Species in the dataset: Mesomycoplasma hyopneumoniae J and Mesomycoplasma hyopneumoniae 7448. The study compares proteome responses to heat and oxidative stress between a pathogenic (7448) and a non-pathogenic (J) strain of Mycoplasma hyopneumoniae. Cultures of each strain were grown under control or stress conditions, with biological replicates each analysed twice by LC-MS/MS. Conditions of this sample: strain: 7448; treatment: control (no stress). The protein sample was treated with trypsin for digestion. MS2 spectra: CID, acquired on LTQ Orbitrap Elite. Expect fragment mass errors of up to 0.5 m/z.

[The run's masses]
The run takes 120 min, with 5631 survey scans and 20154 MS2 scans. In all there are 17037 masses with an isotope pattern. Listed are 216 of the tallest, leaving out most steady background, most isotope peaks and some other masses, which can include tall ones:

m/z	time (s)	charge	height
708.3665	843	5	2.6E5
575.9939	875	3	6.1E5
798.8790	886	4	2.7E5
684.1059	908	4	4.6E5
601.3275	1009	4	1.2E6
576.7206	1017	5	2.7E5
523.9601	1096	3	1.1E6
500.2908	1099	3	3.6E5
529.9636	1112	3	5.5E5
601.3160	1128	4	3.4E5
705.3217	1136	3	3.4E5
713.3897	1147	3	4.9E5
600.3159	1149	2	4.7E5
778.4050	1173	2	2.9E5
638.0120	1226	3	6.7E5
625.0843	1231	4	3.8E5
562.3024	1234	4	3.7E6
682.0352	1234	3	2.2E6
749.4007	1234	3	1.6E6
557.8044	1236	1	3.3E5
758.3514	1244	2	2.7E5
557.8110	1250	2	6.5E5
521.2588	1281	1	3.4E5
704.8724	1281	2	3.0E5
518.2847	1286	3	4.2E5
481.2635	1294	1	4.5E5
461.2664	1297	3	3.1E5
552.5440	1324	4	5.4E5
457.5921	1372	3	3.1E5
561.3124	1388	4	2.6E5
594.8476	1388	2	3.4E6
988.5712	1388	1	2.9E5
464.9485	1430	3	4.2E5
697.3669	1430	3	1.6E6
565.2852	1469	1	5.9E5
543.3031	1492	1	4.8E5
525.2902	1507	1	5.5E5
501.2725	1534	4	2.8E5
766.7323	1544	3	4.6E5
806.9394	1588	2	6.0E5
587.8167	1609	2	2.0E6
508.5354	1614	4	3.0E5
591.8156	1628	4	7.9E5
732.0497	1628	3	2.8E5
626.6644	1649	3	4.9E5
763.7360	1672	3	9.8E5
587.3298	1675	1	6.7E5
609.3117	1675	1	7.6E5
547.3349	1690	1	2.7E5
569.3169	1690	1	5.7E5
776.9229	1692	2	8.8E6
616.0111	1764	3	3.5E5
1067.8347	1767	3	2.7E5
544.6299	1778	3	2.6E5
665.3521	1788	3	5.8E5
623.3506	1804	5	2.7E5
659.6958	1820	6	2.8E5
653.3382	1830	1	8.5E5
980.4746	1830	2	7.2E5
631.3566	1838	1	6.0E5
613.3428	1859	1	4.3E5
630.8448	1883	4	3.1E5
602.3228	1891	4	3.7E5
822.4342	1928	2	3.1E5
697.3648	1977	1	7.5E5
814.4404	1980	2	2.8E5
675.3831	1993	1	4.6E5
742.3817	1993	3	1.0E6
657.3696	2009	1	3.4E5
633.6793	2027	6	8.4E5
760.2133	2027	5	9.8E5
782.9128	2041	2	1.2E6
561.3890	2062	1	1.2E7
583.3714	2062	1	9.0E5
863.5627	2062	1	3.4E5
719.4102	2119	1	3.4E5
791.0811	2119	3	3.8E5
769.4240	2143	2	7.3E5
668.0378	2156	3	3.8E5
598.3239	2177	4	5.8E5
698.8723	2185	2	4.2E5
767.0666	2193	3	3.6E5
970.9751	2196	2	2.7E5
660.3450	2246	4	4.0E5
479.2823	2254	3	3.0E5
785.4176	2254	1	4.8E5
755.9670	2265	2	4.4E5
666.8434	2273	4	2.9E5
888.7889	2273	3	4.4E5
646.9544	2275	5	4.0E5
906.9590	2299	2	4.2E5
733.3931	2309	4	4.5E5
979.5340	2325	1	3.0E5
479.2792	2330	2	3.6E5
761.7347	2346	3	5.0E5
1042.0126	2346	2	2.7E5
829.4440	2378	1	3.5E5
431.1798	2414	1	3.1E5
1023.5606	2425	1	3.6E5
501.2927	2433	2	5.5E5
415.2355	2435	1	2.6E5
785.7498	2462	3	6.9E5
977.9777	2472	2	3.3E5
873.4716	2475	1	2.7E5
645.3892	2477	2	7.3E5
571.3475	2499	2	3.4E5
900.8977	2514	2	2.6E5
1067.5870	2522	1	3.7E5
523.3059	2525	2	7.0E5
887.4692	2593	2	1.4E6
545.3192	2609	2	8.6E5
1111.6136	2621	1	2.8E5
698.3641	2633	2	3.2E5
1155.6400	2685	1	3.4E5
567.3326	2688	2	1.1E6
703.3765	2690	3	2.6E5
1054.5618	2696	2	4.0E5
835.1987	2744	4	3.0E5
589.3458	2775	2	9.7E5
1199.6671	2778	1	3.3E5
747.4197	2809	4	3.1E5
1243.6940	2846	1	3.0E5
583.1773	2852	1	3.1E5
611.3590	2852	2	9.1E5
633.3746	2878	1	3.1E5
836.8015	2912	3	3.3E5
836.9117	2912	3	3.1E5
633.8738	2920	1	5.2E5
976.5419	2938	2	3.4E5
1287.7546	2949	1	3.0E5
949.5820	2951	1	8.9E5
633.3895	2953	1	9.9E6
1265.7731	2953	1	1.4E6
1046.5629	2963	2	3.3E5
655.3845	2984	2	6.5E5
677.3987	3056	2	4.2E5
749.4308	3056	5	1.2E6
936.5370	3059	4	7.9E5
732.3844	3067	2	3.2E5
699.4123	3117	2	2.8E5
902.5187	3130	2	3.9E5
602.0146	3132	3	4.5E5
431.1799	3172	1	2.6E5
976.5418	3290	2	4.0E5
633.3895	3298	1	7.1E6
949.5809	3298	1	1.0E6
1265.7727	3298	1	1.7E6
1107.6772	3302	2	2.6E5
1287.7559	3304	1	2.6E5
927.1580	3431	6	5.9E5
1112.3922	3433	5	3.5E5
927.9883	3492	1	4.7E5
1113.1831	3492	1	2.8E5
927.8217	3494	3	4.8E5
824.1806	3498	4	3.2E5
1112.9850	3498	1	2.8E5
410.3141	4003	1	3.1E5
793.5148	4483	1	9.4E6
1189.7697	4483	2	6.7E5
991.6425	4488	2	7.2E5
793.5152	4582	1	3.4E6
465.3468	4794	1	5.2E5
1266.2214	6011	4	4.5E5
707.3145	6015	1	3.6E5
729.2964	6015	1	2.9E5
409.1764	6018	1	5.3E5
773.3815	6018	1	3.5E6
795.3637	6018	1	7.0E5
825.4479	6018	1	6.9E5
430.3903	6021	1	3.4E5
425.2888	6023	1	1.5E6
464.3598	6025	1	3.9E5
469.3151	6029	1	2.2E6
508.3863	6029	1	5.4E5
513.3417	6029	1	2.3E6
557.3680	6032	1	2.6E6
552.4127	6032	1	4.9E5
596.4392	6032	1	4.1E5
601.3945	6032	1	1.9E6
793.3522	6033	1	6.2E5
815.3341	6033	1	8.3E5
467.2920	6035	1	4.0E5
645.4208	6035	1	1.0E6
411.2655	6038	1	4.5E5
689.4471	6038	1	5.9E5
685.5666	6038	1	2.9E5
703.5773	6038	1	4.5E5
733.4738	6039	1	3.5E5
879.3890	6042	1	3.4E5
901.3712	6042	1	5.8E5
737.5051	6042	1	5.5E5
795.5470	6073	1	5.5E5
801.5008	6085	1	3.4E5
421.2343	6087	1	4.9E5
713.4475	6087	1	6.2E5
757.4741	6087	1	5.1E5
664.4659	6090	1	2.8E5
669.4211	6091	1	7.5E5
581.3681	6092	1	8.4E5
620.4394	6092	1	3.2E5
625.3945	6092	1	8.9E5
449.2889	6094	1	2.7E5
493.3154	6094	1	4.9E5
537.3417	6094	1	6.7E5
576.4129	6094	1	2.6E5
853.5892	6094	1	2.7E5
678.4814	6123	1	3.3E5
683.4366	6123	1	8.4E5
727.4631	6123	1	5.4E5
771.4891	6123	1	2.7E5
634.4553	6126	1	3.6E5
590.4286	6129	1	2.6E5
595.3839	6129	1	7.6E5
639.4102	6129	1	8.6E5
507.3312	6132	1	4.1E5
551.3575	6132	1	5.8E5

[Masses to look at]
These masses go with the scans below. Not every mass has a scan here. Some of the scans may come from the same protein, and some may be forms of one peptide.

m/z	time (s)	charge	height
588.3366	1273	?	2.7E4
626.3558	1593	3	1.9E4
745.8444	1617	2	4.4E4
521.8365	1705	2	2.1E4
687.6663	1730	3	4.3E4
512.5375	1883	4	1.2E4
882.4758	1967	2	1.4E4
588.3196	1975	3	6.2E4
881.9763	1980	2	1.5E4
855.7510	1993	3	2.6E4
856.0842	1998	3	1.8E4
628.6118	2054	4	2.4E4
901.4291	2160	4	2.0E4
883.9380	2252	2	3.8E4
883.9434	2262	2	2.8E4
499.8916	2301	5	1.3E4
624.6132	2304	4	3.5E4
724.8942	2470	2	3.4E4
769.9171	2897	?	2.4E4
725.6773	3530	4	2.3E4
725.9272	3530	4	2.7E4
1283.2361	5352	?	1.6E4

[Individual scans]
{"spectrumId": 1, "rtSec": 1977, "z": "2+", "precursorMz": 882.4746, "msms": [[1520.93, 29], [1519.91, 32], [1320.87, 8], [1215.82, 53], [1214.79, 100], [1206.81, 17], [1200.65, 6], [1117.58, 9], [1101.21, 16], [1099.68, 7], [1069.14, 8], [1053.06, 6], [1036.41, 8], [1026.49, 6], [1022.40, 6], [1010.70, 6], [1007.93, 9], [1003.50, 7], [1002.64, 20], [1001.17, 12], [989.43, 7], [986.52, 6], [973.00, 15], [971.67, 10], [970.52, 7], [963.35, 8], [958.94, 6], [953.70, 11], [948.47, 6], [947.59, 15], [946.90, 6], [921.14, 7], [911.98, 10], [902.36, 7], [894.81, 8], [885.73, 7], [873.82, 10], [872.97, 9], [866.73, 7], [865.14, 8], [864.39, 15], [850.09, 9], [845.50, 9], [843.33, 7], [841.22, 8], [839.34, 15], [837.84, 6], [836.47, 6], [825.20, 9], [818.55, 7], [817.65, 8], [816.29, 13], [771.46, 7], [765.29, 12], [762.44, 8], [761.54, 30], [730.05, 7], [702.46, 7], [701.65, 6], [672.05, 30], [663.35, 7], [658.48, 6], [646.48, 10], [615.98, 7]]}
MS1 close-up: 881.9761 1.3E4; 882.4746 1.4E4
Fragment ions: 646.48 -> b6, 672.05 -> y13++, 761.54 -> y7, 762.44 -> y7 M+1, 765.29 -> y15++, 872.97 -> prec-H2O++, 947.59 -> y9, 948.47 -> y9 M+1, 1002.64 -> b10, 1003.50 -> b10 M+1, 1099.68 -> y11-H2O, 1117.58 -> y11, 1206.81 -> b12, 1214.79 -> y12, 1215.82 -> y12 M+1, 1519.91 -> b15, 1520.93 -> b15 M+1
Top hit: SFADKPGLADGFITVPK as its M+1 isotope (0.99)
Source protein: Lipoprotein (MHP7448_0621, Q4A7A5)

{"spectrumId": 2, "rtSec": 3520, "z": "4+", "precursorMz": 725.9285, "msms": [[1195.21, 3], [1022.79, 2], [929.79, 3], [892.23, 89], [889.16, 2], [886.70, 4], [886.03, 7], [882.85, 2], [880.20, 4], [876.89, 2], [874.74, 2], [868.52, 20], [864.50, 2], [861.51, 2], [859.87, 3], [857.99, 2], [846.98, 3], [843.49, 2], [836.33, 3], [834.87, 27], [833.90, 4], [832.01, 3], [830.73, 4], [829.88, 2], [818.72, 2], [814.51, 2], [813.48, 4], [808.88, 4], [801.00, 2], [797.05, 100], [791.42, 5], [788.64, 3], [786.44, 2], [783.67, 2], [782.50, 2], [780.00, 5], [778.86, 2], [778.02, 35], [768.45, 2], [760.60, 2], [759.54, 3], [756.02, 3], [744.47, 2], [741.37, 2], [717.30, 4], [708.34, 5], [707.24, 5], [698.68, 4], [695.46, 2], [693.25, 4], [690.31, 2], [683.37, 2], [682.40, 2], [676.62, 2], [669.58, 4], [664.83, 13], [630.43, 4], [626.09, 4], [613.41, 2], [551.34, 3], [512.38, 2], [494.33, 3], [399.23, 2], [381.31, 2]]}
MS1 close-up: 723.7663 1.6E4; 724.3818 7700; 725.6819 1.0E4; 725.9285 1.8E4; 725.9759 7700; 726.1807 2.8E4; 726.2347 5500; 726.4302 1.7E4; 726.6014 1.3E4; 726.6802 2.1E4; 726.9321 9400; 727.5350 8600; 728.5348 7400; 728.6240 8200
Fragment ions: 381.31 -> b4-H2O, 399.23 -> b4, 494.33 -> b5-H2O, 512.38 -> b5, 551.34 -> b6-H2O, 630.43 -> y6, 756.02 -> y14++, 778.02 -> y21+++, 797.05 -> y22+++, 834.87 -> y23+++, 868.52 -> y24+++, 892.23 -> y25+++
Top hit: IIATIGPSTQDYEVLKKLVLSGVSVIR as its M+1 isotope (0.80); else IIATIGPSTQ(deam)DYEVLKKLVLSGVSVIR (0.10)
Either deamidation, or the instrument picked a heavier isotope.
Source protein: Pyruvate kinase (pyk, Q4A8N8)

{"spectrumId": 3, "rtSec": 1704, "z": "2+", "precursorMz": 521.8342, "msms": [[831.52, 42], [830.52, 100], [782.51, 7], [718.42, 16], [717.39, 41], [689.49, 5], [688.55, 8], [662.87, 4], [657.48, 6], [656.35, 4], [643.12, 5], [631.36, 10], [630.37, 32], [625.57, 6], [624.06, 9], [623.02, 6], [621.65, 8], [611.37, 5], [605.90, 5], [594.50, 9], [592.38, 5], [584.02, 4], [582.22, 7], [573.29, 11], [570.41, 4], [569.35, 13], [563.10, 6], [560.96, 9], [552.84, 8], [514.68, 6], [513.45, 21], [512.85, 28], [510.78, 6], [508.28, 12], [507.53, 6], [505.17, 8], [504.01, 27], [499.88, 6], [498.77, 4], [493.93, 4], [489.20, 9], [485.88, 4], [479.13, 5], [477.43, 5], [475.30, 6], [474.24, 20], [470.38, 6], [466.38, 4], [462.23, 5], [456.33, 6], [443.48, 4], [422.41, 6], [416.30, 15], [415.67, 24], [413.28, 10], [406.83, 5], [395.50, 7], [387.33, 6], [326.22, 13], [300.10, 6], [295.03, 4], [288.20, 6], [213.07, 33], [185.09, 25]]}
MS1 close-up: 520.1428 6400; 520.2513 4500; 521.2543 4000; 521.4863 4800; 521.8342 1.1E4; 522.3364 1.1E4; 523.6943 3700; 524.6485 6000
Fragment ions: 185.09 -> a2, 213.07 -> b2, 288.20 -> y2, 326.22 -> b3, 387.33 -> y3, 413.28 -> b4, 415.67 -> y8++, 470.38 -> b5, 474.24 -> y4, 475.30 -> y4 M+1, 512.85 -> prec-H2O++, 569.35 -> b6, 570.41 -> b6 M+1, 573.29 -> y5, 630.37 -> y6, 631.36 -> y6 M+1, 656.35 -> b7, 717.39 -> y7, 718.42 -> y7 M+1, 830.52 -> y8, 831.52 -> y8 M+1
Top hit: LVLSGVSVIR (0.99)
Source protein: Pyruvate kinase (pyk, Q4A8N8)

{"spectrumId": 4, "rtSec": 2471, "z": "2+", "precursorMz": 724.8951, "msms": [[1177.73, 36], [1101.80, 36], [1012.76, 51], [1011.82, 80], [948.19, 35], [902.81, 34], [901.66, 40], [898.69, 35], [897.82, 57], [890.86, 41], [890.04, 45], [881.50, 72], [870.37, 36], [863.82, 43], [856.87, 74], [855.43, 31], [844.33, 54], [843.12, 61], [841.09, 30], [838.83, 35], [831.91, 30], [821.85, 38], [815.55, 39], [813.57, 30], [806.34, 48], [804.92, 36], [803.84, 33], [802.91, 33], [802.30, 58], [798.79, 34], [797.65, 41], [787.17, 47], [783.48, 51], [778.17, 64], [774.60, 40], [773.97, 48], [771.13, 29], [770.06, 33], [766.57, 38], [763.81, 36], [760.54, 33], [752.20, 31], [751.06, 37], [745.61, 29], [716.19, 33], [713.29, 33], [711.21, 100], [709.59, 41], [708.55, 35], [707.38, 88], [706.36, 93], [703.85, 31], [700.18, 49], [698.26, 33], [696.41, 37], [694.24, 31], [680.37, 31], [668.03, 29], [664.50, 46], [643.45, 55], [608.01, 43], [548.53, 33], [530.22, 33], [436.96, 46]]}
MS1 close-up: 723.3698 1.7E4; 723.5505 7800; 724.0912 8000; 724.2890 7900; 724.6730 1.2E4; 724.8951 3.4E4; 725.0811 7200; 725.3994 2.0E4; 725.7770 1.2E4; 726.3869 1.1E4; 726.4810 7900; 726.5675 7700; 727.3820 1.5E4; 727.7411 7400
Fragment ions: 608.01 -> y10++, 711.21 -> y5, 716.19 -> prec-H2O++, 881.50 -> y7, 1101.80 -> y9, 1177.73 -> b10
Top hit: AYLGYGLYYIPR (0.90)
Source protein: Lipoprotein (MHP7448_0621, Q4A7A5)

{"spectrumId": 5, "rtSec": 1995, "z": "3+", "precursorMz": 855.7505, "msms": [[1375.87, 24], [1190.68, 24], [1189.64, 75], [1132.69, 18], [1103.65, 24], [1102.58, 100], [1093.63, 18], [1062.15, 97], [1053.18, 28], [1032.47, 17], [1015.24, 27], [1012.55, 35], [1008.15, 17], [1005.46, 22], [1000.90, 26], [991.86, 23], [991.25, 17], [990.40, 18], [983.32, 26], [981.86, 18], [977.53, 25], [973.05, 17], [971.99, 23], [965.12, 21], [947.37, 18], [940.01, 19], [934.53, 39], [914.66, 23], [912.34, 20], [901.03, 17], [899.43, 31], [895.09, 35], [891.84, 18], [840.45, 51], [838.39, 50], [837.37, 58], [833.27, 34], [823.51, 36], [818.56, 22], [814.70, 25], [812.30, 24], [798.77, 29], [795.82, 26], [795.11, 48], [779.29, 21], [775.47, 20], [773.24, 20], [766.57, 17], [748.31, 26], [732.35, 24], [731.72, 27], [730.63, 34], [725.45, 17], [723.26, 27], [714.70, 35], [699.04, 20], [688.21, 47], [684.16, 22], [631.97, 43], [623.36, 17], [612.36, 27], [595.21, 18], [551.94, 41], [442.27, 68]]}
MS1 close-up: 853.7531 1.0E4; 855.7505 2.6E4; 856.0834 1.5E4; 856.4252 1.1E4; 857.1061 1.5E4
Fragment ions: 442.27 -> y4, 551.94 -> y10++, 612.36 -> y6, 631.97 -> b11++, 688.21 -> b12++, 775.47 -> y7, 833.27 -> y15++, 899.43 -> b8, 1005.46 -> y9 or b18++, 1053.18 -> b19-H2O++, 1062.15 -> b19++, 1102.58 -> y10, 1103.65 -> y10 M+1, 1189.64 -> y11, 1190.68 -> y11 M+1
Top hit: TDNPQNKTAEYISPDDYGIPGIR as its M+1 isotope (0.85)
Source protein: Lipoprotein (MHP7448_0621, Q4A7A5)

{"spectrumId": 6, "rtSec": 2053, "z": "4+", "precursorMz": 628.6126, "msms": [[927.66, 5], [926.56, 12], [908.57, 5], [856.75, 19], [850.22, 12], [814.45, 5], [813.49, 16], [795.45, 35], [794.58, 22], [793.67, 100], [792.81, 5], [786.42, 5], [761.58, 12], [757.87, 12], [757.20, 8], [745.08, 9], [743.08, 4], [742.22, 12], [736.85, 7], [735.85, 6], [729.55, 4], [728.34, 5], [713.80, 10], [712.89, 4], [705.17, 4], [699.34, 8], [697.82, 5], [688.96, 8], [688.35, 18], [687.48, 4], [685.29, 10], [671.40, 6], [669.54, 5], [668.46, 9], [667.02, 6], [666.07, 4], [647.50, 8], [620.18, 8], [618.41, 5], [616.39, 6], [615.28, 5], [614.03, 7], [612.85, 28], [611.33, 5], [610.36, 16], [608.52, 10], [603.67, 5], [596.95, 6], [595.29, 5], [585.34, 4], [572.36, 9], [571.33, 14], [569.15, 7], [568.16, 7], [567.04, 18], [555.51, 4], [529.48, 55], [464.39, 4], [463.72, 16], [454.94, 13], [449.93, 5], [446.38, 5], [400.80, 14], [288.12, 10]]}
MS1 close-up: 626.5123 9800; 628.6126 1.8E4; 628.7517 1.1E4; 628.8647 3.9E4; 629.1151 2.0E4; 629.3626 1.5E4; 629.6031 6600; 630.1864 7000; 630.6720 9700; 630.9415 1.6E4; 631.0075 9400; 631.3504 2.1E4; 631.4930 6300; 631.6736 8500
Fragment ions: 288.12 -> y2, 400.80 -> y7++, 463.72 -> b8++, 529.48 -> y14+++, 567.04 -> y15+++, 571.33 -> y5, 612.85 -> b11++, 685.29 -> b6, 688.35 -> y12++, 699.34 -> y6, 742.22 -> b20+++ or b13++, 745.08 -> y13++, 793.67 -> y14++, 795.45 -> y21+++ or b7-H2O, 813.49 -> b7, 814.45 -> b7 M+1, 850.22 -> y15++, 856.75 -> b15++, 908.57 -> b8-H2O, 926.56 -> b8, 927.66 -> b8 M+1
Top hit: KLSNELKIPISIM(ox)LDTKGPEIR (0.99)
Source protein: Pyruvate kinase (pyk, Q4A8N8)

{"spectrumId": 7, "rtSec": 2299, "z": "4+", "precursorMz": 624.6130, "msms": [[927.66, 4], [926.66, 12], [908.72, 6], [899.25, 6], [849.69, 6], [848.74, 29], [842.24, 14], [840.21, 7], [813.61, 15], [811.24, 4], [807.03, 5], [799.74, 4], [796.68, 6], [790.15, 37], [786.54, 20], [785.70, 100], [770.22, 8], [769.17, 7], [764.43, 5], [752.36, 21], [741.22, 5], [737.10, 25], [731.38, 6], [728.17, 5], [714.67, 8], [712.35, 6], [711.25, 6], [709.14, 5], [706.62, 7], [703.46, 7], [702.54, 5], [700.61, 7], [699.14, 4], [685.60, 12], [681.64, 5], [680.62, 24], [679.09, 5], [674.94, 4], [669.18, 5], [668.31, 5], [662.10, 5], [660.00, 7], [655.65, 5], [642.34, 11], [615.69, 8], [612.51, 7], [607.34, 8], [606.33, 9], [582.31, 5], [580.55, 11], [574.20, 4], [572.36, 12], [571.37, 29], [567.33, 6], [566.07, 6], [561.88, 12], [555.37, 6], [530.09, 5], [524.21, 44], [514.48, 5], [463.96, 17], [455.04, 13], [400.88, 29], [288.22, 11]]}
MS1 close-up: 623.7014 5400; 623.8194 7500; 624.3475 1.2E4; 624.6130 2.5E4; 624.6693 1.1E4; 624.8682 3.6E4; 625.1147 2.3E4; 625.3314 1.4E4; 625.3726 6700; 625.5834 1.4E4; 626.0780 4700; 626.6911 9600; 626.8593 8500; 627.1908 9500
Compared with scan 6, this peptide measures about 16.00 Da lighter. Recurring here: that scan's b7, b8, b8++, b11++, y2, y5 and y7++. Shifted by that mass, divided by the ion's charge: scan 6's b15++ to 848.74, y12++ to 680.62, y14++ to 785.70, y14+++ to 524.21, y15++ to 842.24.
Fragment ions: 288.22 -> y2, 400.88 -> y7++, 463.96 -> b8++, 514.48 -> y4, 524.21 -> y14+++, 555.37 -> b5-NH3, 561.88 -> y15+++, 571.37 -> y5, 580.55 -> y10++, 612.51 -> b11++, 680.62 -> y12++, 737.10 -> y13++ or b20+++, 752.36 -> y20+++, 785.70 -> y14++, 790.15 -> y21+++, 813.61 -> b7, 842.24 -> y15++, 848.74 -> b15++, 926.66 -> b8, 927.66 -> b8 M+1
Top hit: KLSNELKIPISIMLDTKGPEIR (0.99)
Source protein: Pyruvate kinase (pyk, Q4A8N8)

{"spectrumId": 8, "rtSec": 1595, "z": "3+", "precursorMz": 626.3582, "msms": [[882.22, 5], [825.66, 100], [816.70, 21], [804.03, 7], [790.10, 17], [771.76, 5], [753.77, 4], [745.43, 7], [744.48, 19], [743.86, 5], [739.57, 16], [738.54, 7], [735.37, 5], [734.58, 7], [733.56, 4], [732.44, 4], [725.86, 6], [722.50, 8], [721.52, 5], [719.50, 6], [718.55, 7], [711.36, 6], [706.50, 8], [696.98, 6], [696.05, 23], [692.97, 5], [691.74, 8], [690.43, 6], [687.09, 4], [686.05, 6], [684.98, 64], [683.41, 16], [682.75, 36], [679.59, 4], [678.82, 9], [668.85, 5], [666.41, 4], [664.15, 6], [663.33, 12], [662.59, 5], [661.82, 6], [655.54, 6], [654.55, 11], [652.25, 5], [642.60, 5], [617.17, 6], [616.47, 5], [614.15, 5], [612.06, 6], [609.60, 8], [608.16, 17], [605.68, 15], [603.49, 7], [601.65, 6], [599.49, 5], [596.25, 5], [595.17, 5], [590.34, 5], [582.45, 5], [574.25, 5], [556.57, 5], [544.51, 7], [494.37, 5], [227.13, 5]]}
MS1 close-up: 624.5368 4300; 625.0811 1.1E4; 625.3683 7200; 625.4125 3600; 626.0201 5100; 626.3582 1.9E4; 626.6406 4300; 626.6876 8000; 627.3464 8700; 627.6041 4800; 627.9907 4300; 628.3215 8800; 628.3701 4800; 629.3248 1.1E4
Fragment ions: 227.13 -> b2, 494.37 -> b5-H2O, 605.68 -> y10++, 616.47 -> y5, 654.55 -> y11++, 666.41 -> b7, 682.75 -> y12++, 739.57 -> y13++, 790.10 -> y14++, 816.70 -> y15-H2O++, 825.66 -> y15++
Top hit: IIATIGPSTQDYEVLKK as its M+1 isotope (0.99)
Source protein: Pyruvate kinase (pyk, Q4A8N8)

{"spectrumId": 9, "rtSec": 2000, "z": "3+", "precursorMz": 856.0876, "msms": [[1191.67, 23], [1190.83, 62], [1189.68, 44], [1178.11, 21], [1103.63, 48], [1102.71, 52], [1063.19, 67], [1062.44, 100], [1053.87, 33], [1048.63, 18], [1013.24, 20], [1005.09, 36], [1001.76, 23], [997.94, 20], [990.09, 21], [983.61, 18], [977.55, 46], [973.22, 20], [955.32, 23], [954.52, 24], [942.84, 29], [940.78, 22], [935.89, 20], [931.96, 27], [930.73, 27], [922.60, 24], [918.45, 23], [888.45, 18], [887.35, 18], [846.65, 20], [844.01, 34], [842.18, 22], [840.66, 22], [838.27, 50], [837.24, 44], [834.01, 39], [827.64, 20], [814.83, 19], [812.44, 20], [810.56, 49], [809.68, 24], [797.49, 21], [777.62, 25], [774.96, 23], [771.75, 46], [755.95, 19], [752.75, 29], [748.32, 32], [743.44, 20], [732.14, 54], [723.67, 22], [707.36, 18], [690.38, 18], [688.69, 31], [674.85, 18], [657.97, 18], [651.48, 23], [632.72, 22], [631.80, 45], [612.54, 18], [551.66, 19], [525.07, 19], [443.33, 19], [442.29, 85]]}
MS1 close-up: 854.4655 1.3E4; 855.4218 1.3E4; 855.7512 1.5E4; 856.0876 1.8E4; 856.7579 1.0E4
Fragment ions: 442.29 -> y4, 443.33 -> y4 M+1, 612.54 -> y6, 688.69 -> b12++, 732.14 -> b13++, 838.27 -> b15++, 954.52 -> b9-NH3, 977.55 -> b17++, 1005.09 -> y18++, 1062.44 -> b19++, 1102.71 -> y10, 1189.68 -> y11
Top hit: TDN(deam)PQNKTAEYISPDDYGIPGIR as its M+1 isotope (0.40); else TDNPQN(deam)KTAEYISPDDYGIPGIR as its M+1 isotope (0.25); else TDNPQNKTAEYISPDDYGIPGIR as its M+2 isotope (0.15); else TDNPQ(deam)NKTAEYISPDDYGIPGIR as its M+1 isotope (0.10)
Either deamidation, or the instrument picked a heavier isotope.
Source protein: Lipoprotein (MHP7448_0621, Q4A7A5)

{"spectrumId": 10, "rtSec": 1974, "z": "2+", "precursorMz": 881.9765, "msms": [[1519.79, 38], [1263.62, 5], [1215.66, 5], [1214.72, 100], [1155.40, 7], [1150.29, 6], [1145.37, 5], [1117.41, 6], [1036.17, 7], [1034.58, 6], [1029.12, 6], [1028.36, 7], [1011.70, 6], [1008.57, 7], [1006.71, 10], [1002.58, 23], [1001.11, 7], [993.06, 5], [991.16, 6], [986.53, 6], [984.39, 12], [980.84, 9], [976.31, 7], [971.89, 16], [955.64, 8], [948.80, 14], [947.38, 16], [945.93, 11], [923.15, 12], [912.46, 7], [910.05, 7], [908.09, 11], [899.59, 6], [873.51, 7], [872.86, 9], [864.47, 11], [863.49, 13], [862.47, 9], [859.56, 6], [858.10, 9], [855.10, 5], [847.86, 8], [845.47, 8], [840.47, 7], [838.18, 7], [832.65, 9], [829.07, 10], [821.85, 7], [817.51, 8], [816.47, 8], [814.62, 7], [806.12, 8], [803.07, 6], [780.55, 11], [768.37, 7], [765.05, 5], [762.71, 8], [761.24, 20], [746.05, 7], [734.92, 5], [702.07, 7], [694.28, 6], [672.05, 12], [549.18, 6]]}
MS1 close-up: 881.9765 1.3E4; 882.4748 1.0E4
Fragment ions: 549.18 -> b5, 672.05 -> y13++, 761.24 -> y7, 765.05 -> y15++, 816.47 -> b8, 872.86 -> prec-H2O++, 947.38 -> y9, 984.39 -> b10-H2O, 1002.58 -> b10, 1214.72 -> y12, 1215.66 -> y12 M+1, 1519.79 -> b15
Top hit: SFADKPGLADGFITVPK (0.99)
Source protein: Lipoprotein (MHP7448_0621, Q4A7A5)

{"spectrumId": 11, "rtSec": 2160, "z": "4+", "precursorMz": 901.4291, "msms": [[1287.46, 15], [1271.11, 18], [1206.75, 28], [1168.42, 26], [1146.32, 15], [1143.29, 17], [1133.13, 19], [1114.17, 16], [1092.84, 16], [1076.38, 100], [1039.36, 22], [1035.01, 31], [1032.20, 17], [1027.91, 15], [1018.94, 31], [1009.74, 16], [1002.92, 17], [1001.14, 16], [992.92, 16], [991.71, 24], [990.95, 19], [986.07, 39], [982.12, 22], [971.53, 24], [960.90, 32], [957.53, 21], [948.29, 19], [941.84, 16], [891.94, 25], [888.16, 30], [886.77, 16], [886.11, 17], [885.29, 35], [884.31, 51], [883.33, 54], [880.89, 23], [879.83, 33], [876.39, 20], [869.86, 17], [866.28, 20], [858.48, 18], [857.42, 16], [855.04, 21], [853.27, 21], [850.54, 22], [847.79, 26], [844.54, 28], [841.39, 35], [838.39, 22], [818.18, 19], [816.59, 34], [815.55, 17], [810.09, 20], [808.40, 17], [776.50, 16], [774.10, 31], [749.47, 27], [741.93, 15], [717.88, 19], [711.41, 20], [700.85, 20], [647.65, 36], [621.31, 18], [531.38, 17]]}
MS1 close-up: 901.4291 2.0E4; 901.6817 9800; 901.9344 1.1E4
Fragment ions: nothing assigned
Top hit: none found

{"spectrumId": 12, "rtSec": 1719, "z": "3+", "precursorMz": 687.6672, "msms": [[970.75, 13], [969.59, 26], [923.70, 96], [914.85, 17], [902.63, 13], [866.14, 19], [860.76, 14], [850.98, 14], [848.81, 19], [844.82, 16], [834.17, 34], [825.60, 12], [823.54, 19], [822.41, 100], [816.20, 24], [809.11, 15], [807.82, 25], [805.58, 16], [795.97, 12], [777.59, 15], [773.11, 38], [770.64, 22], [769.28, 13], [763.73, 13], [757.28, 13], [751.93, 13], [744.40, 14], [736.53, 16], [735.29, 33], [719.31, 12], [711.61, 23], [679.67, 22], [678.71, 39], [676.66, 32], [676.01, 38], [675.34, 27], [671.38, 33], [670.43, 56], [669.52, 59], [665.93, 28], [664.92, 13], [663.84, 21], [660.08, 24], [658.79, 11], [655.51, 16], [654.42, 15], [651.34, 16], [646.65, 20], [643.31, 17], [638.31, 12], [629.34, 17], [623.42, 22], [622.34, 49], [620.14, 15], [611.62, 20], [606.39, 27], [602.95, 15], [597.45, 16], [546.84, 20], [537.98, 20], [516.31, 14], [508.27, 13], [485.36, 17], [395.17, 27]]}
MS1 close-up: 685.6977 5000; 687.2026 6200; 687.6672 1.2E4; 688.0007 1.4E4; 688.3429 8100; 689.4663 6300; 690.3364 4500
Fragment ions: 395.17 -> y3, 508.27 -> y4, 546.84 -> b10++, 622.34 -> y5, 623.42 -> y5 M+1, 663.84 -> b12++, 735.29 -> y6, 777.59 -> b14++, 809.11 -> y14++, 822.41 -> y7, 823.54 -> y7 M+1, 834.17 -> b15++, 866.14 -> y15++, 923.70 -> y16++, 969.59 -> y8, 970.75 -> y8 M+1
Top hit: SQDNANKGNYFSLNIGYR (0.99)
Source protein: Lipoprotein (MHP7448_0621, Q4A7A5)

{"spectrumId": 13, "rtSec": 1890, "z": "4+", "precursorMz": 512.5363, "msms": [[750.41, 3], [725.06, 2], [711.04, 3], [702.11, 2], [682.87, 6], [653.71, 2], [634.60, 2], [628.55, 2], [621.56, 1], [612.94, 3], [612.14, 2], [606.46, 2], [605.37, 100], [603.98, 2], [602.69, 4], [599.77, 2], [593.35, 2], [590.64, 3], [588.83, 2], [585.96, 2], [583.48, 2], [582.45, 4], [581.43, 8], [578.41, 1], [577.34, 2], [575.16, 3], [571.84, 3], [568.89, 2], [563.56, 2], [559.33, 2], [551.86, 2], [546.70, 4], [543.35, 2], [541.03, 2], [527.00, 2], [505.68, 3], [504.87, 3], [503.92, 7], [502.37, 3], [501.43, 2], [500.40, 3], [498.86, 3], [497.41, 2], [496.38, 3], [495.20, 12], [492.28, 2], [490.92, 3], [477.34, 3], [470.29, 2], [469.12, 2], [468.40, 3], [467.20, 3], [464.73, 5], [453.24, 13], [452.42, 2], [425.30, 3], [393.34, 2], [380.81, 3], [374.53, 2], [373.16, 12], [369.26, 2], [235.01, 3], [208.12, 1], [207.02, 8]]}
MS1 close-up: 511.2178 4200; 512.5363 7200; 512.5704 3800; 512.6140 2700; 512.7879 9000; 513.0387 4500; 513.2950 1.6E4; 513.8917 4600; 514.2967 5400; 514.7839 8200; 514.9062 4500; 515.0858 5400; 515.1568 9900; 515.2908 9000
Fragment ions: 207.02 -> a2, 235.01 -> b2, 495.20 -> y9++, 605.37 -> y18+++
Top hit: SFADKPGLADGFITVPKVGK (0.70)
Source protein: Lipoprotein (MHP7448_0621, Q4A7A5), if the peptide is right

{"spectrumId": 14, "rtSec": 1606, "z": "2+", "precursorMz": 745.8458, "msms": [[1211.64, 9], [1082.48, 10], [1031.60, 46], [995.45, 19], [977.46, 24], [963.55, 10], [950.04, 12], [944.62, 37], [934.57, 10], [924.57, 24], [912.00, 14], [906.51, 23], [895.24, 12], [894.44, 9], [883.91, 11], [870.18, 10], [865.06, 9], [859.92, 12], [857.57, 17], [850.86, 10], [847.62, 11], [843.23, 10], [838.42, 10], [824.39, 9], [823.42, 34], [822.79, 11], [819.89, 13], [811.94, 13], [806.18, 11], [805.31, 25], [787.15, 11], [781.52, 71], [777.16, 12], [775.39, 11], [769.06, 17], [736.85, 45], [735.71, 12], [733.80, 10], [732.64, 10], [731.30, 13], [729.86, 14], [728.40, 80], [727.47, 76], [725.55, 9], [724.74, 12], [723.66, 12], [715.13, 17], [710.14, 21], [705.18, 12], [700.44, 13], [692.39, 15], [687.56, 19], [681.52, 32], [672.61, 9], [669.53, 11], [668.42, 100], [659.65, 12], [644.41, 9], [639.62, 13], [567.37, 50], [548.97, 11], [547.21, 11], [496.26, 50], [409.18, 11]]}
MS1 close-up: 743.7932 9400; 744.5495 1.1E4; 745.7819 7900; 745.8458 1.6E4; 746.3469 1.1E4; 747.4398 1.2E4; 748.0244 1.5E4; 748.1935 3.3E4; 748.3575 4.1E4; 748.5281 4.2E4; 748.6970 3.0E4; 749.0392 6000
Fragment ions: 409.18 -> y3, 496.26 -> y4, 547.21 -> b6, 567.37 -> y5, 668.42 -> y6, 669.53 -> y6 M+1, 692.39 -> b7-H2O, 736.85 -> prec-H2O++, 781.52 -> y7, 805.31 -> b8-H2O, 806.18 -> b8-H2O M+1, 823.42 -> b8, 824.39 -> b8 M+1, 906.51 -> b9-H2O, 924.57 -> b9, 944.62 -> y8, 977.46 -> b10-H2O, 995.45 -> b10, 1031.60 -> y9, 1082.48 -> b11, 1211.64 -> b12-H2O
Top hit: GASDESYLTASFSR (0.99)
Source protein: Lipoprotein (MHP7448_0621, Q4A7A5)

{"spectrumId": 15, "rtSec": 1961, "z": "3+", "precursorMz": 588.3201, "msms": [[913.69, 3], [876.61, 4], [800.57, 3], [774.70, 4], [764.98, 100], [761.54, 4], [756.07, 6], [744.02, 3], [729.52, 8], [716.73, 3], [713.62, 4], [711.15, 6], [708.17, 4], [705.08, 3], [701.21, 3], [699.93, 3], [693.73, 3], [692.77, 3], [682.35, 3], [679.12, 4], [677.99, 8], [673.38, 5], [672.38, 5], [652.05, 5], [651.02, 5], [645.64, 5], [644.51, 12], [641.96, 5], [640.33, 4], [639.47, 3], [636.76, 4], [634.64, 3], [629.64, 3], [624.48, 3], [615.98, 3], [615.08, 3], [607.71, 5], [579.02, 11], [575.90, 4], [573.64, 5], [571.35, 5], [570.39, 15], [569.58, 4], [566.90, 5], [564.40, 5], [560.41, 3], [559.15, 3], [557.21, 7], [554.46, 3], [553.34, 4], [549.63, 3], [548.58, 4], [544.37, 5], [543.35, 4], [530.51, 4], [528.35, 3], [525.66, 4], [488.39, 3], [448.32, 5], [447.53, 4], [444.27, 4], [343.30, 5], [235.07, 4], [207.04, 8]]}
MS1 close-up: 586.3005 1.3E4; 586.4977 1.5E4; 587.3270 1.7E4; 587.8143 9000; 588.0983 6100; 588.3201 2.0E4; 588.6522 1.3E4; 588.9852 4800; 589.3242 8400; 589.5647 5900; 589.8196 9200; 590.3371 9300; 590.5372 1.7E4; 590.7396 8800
Fragment ions: 235.07 -> b2, 343.30 -> y3, 761.54 -> y7, 764.98 -> y15++, 876.61 -> y8
Top hit: SFADKPGLADGFITVPK (0.99)
Source protein: Lipoprotein (MHP7448_0621, Q4A7A5)

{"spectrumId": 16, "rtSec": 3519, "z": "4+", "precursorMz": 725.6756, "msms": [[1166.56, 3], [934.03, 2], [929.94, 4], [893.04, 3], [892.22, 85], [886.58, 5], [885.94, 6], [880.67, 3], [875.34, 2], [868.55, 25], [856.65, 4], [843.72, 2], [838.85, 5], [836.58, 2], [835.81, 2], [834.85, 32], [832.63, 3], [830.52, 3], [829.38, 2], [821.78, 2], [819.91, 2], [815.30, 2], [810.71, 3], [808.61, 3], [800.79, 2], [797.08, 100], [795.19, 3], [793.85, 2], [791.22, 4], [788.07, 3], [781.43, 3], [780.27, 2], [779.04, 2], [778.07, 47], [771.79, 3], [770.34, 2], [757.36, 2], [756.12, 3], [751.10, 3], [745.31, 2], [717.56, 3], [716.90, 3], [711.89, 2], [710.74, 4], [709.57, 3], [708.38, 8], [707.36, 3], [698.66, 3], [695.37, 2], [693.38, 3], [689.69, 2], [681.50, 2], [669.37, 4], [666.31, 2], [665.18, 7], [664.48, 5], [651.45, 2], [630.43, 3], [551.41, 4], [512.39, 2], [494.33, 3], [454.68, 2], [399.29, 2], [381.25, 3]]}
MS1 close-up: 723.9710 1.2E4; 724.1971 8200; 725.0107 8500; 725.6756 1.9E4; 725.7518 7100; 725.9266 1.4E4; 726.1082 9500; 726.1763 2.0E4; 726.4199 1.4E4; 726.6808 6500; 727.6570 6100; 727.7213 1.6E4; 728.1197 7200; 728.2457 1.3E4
Against scan 3, this peptide measures about 1857.02 Da heavier. Shared peaks include scan 3's y6, y7 and y8.
Fragment ions: 381.25 -> b4-H2O, 399.29 -> b4, 494.33 -> b5-H2O, 512.39 -> b5, 630.43 -> y6, 717.56 -> y7, 756.12 -> y14++, 778.07 -> y21+++, 797.08 -> y22+++, 830.52 -> y8, 834.85 -> y23+++, 868.55 -> y24+++, 892.22 -> y25+++
Top hit: IIATIGPSTQDYEVLKKLVLSGVSVIR (0.99)
Source protein: Pyruvate kinase (pyk, Q4A8N8)

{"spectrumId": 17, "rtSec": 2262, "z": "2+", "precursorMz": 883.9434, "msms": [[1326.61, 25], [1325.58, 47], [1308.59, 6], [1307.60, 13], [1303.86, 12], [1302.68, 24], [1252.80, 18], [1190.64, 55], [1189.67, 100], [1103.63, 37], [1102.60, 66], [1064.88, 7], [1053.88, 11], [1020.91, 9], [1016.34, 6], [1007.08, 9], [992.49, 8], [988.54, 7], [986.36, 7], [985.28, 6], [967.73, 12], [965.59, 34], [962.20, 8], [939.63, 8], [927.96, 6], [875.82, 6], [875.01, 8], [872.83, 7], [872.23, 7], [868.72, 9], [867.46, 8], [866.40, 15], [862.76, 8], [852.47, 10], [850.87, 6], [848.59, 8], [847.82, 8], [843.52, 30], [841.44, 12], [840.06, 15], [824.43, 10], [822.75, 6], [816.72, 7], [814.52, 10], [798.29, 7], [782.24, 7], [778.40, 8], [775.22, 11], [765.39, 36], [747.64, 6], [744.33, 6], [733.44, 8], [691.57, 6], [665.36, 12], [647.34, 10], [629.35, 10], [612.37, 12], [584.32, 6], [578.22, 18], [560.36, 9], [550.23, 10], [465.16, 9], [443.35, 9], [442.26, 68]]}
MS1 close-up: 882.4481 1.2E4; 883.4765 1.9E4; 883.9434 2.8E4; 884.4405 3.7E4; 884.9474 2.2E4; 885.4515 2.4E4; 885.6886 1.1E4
Fragment ions: 442.26 -> y4, 443.35 -> y4 M+1, 465.16 -> b4, 550.23 -> a5, 560.36 -> b5-H2O, 578.22 -> b5, 612.37 -> y6, 647.34 -> b6-H2O, 665.36 -> b6, 733.44 -> y13++, 744.33 -> b7-H2O, 875.01 -> prec-H2O++, 988.54 -> y9-NH3, 992.49 -> b9, 1102.60 -> y10, 1103.63 -> y10 M+1, 1189.67 -> y11, 1190.64 -> y11 M+1, 1302.68 -> y12, 1303.86 -> y12 M+1, 1307.60 -> b12-H2O, 1325.58 -> b12, 1326.61 -> b12 M+1
Top hit: TAEYISPDDYGIPGIR (0.99)
Source protein: Lipoprotein (MHP7448_0621, Q4A7A5)

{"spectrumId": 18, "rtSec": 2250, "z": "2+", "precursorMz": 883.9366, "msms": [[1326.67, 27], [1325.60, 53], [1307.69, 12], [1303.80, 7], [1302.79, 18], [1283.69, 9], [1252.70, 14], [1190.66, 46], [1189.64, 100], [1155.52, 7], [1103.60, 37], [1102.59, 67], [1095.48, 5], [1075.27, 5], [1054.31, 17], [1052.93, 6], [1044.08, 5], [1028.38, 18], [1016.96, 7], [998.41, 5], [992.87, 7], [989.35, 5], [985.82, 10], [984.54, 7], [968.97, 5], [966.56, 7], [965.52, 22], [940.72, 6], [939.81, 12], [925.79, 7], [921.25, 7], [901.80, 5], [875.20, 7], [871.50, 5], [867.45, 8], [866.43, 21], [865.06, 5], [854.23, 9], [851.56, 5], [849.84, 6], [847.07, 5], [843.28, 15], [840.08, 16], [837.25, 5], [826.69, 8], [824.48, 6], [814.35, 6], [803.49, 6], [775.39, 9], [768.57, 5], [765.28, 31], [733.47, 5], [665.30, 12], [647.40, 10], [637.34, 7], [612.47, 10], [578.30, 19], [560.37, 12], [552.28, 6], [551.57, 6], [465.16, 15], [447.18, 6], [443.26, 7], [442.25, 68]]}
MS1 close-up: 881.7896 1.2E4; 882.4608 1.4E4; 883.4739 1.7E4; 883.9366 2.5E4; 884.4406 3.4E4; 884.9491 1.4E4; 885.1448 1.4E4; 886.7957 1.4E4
Same precursor as scan 17 and at about the same time. Recurring here: that scan's b6, b12, y4, y6, y10, y11, y12 and y13++.
Fragment ions: 442.25 -> y4, 443.26 -> y4 M+1, 447.18 -> b4-H2O, 465.16 -> b4, 560.37 -> b5-H2O, 578.30 -> b5, 612.47 -> y6, 637.34 -> a6, 647.40 -> b6-H2O, 665.30 -> b6, 733.47 -> y13++, 775.39 -> y7, 1102.59 -> y10, 1103.60 -> y10 M+1, 1155.52 -> b10, 1189.64 -> y11, 1190.66 -> y11 M+1, 1302.79 -> y12, 1303.80 -> y12 M+1, 1307.69 -> b12-H2O, 1325.60 -> b12, 1326.67 -> b12 M+1
Top hit: TAEYISPDDYGIPGIR (0.90)
Source protein: Lipoprotein (MHP7448_0621, Q4A7A5)

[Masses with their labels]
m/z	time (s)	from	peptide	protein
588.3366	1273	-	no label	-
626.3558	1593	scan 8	IIATIGPSTQDYEVLKK as its M+1 isotope	pyk
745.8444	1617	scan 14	GASDESYLTASFSR	Lipoprotein (Q4A7A5)
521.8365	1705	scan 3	LVLSGVSVIR	pyk
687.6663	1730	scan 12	SQDNANKGNYFSLNIGYR	Lipoprotein (Q4A7A5)
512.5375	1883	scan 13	SFADKPGLADGFITVPKVGK (uncertain)	Lipoprotein (Q4A7A5), if the peptide is right
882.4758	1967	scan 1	SFADKPGLADGFITVPK as its M+1 isotope	Lipoprotein (Q4A7A5)
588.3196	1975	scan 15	SFADKPGLADGFITVPK	Lipoprotein (Q4A7A5)
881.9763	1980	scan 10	SFADKPGLADGFITVPK	Lipoprotein (Q4A7A5)
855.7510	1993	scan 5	TDNPQNKTAEYISPDDYGIPGIR as its M+1 isotope	Lipoprotein (Q4A7A5)
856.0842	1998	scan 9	TDN(deam)PQNKTAEYISPDDYGIPGIR as its M+1 isotope (uncertain)	Lipoprotein (Q4A7A5)
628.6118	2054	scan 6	KLSNELKIPISIM(ox)LDTKGPEIR	pyk
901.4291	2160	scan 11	no label	-
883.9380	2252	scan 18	TAEYISPDDYGIPGIR	Lipoprotein (Q4A7A5)
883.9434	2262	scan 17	TAEYISPDDYGIPGIR	Lipoprotein (Q4A7A5)
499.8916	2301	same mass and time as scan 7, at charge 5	KLSNELKIPISIMLDTKGPEIR	pyk
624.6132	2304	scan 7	KLSNELKIPISIMLDTKGPEIR	pyk
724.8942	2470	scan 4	AYLGYGLYYIPR	Lipoprotein (Q4A7A5)
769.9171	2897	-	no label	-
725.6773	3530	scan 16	IIATIGPSTQDYEVLKKLVLSGVSVIR	pyk
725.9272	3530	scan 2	IIATIGPSTQDYEVLKKLVLSGVSVIR as its M+1 isotope (uncertain)	pyk
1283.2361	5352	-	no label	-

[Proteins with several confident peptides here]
- Scans 1, 4, 5, 9, 10, 12, 14, 15, 17 and 18: 6 peptides of Lipoprotein (MHP7448_0621, Q4A7A5). These scans cover residues 394-407, 416-438, 599-633 and 678-689 of its 797 residues. Scan 13 may belong here too.
- Scans 2, 3, 6, 7, 8 and 16: 4 peptides of Pyruvate kinase (pyk, Q4A8N8). These scans cover residues 11-37 and 57-78 of its 475 residues.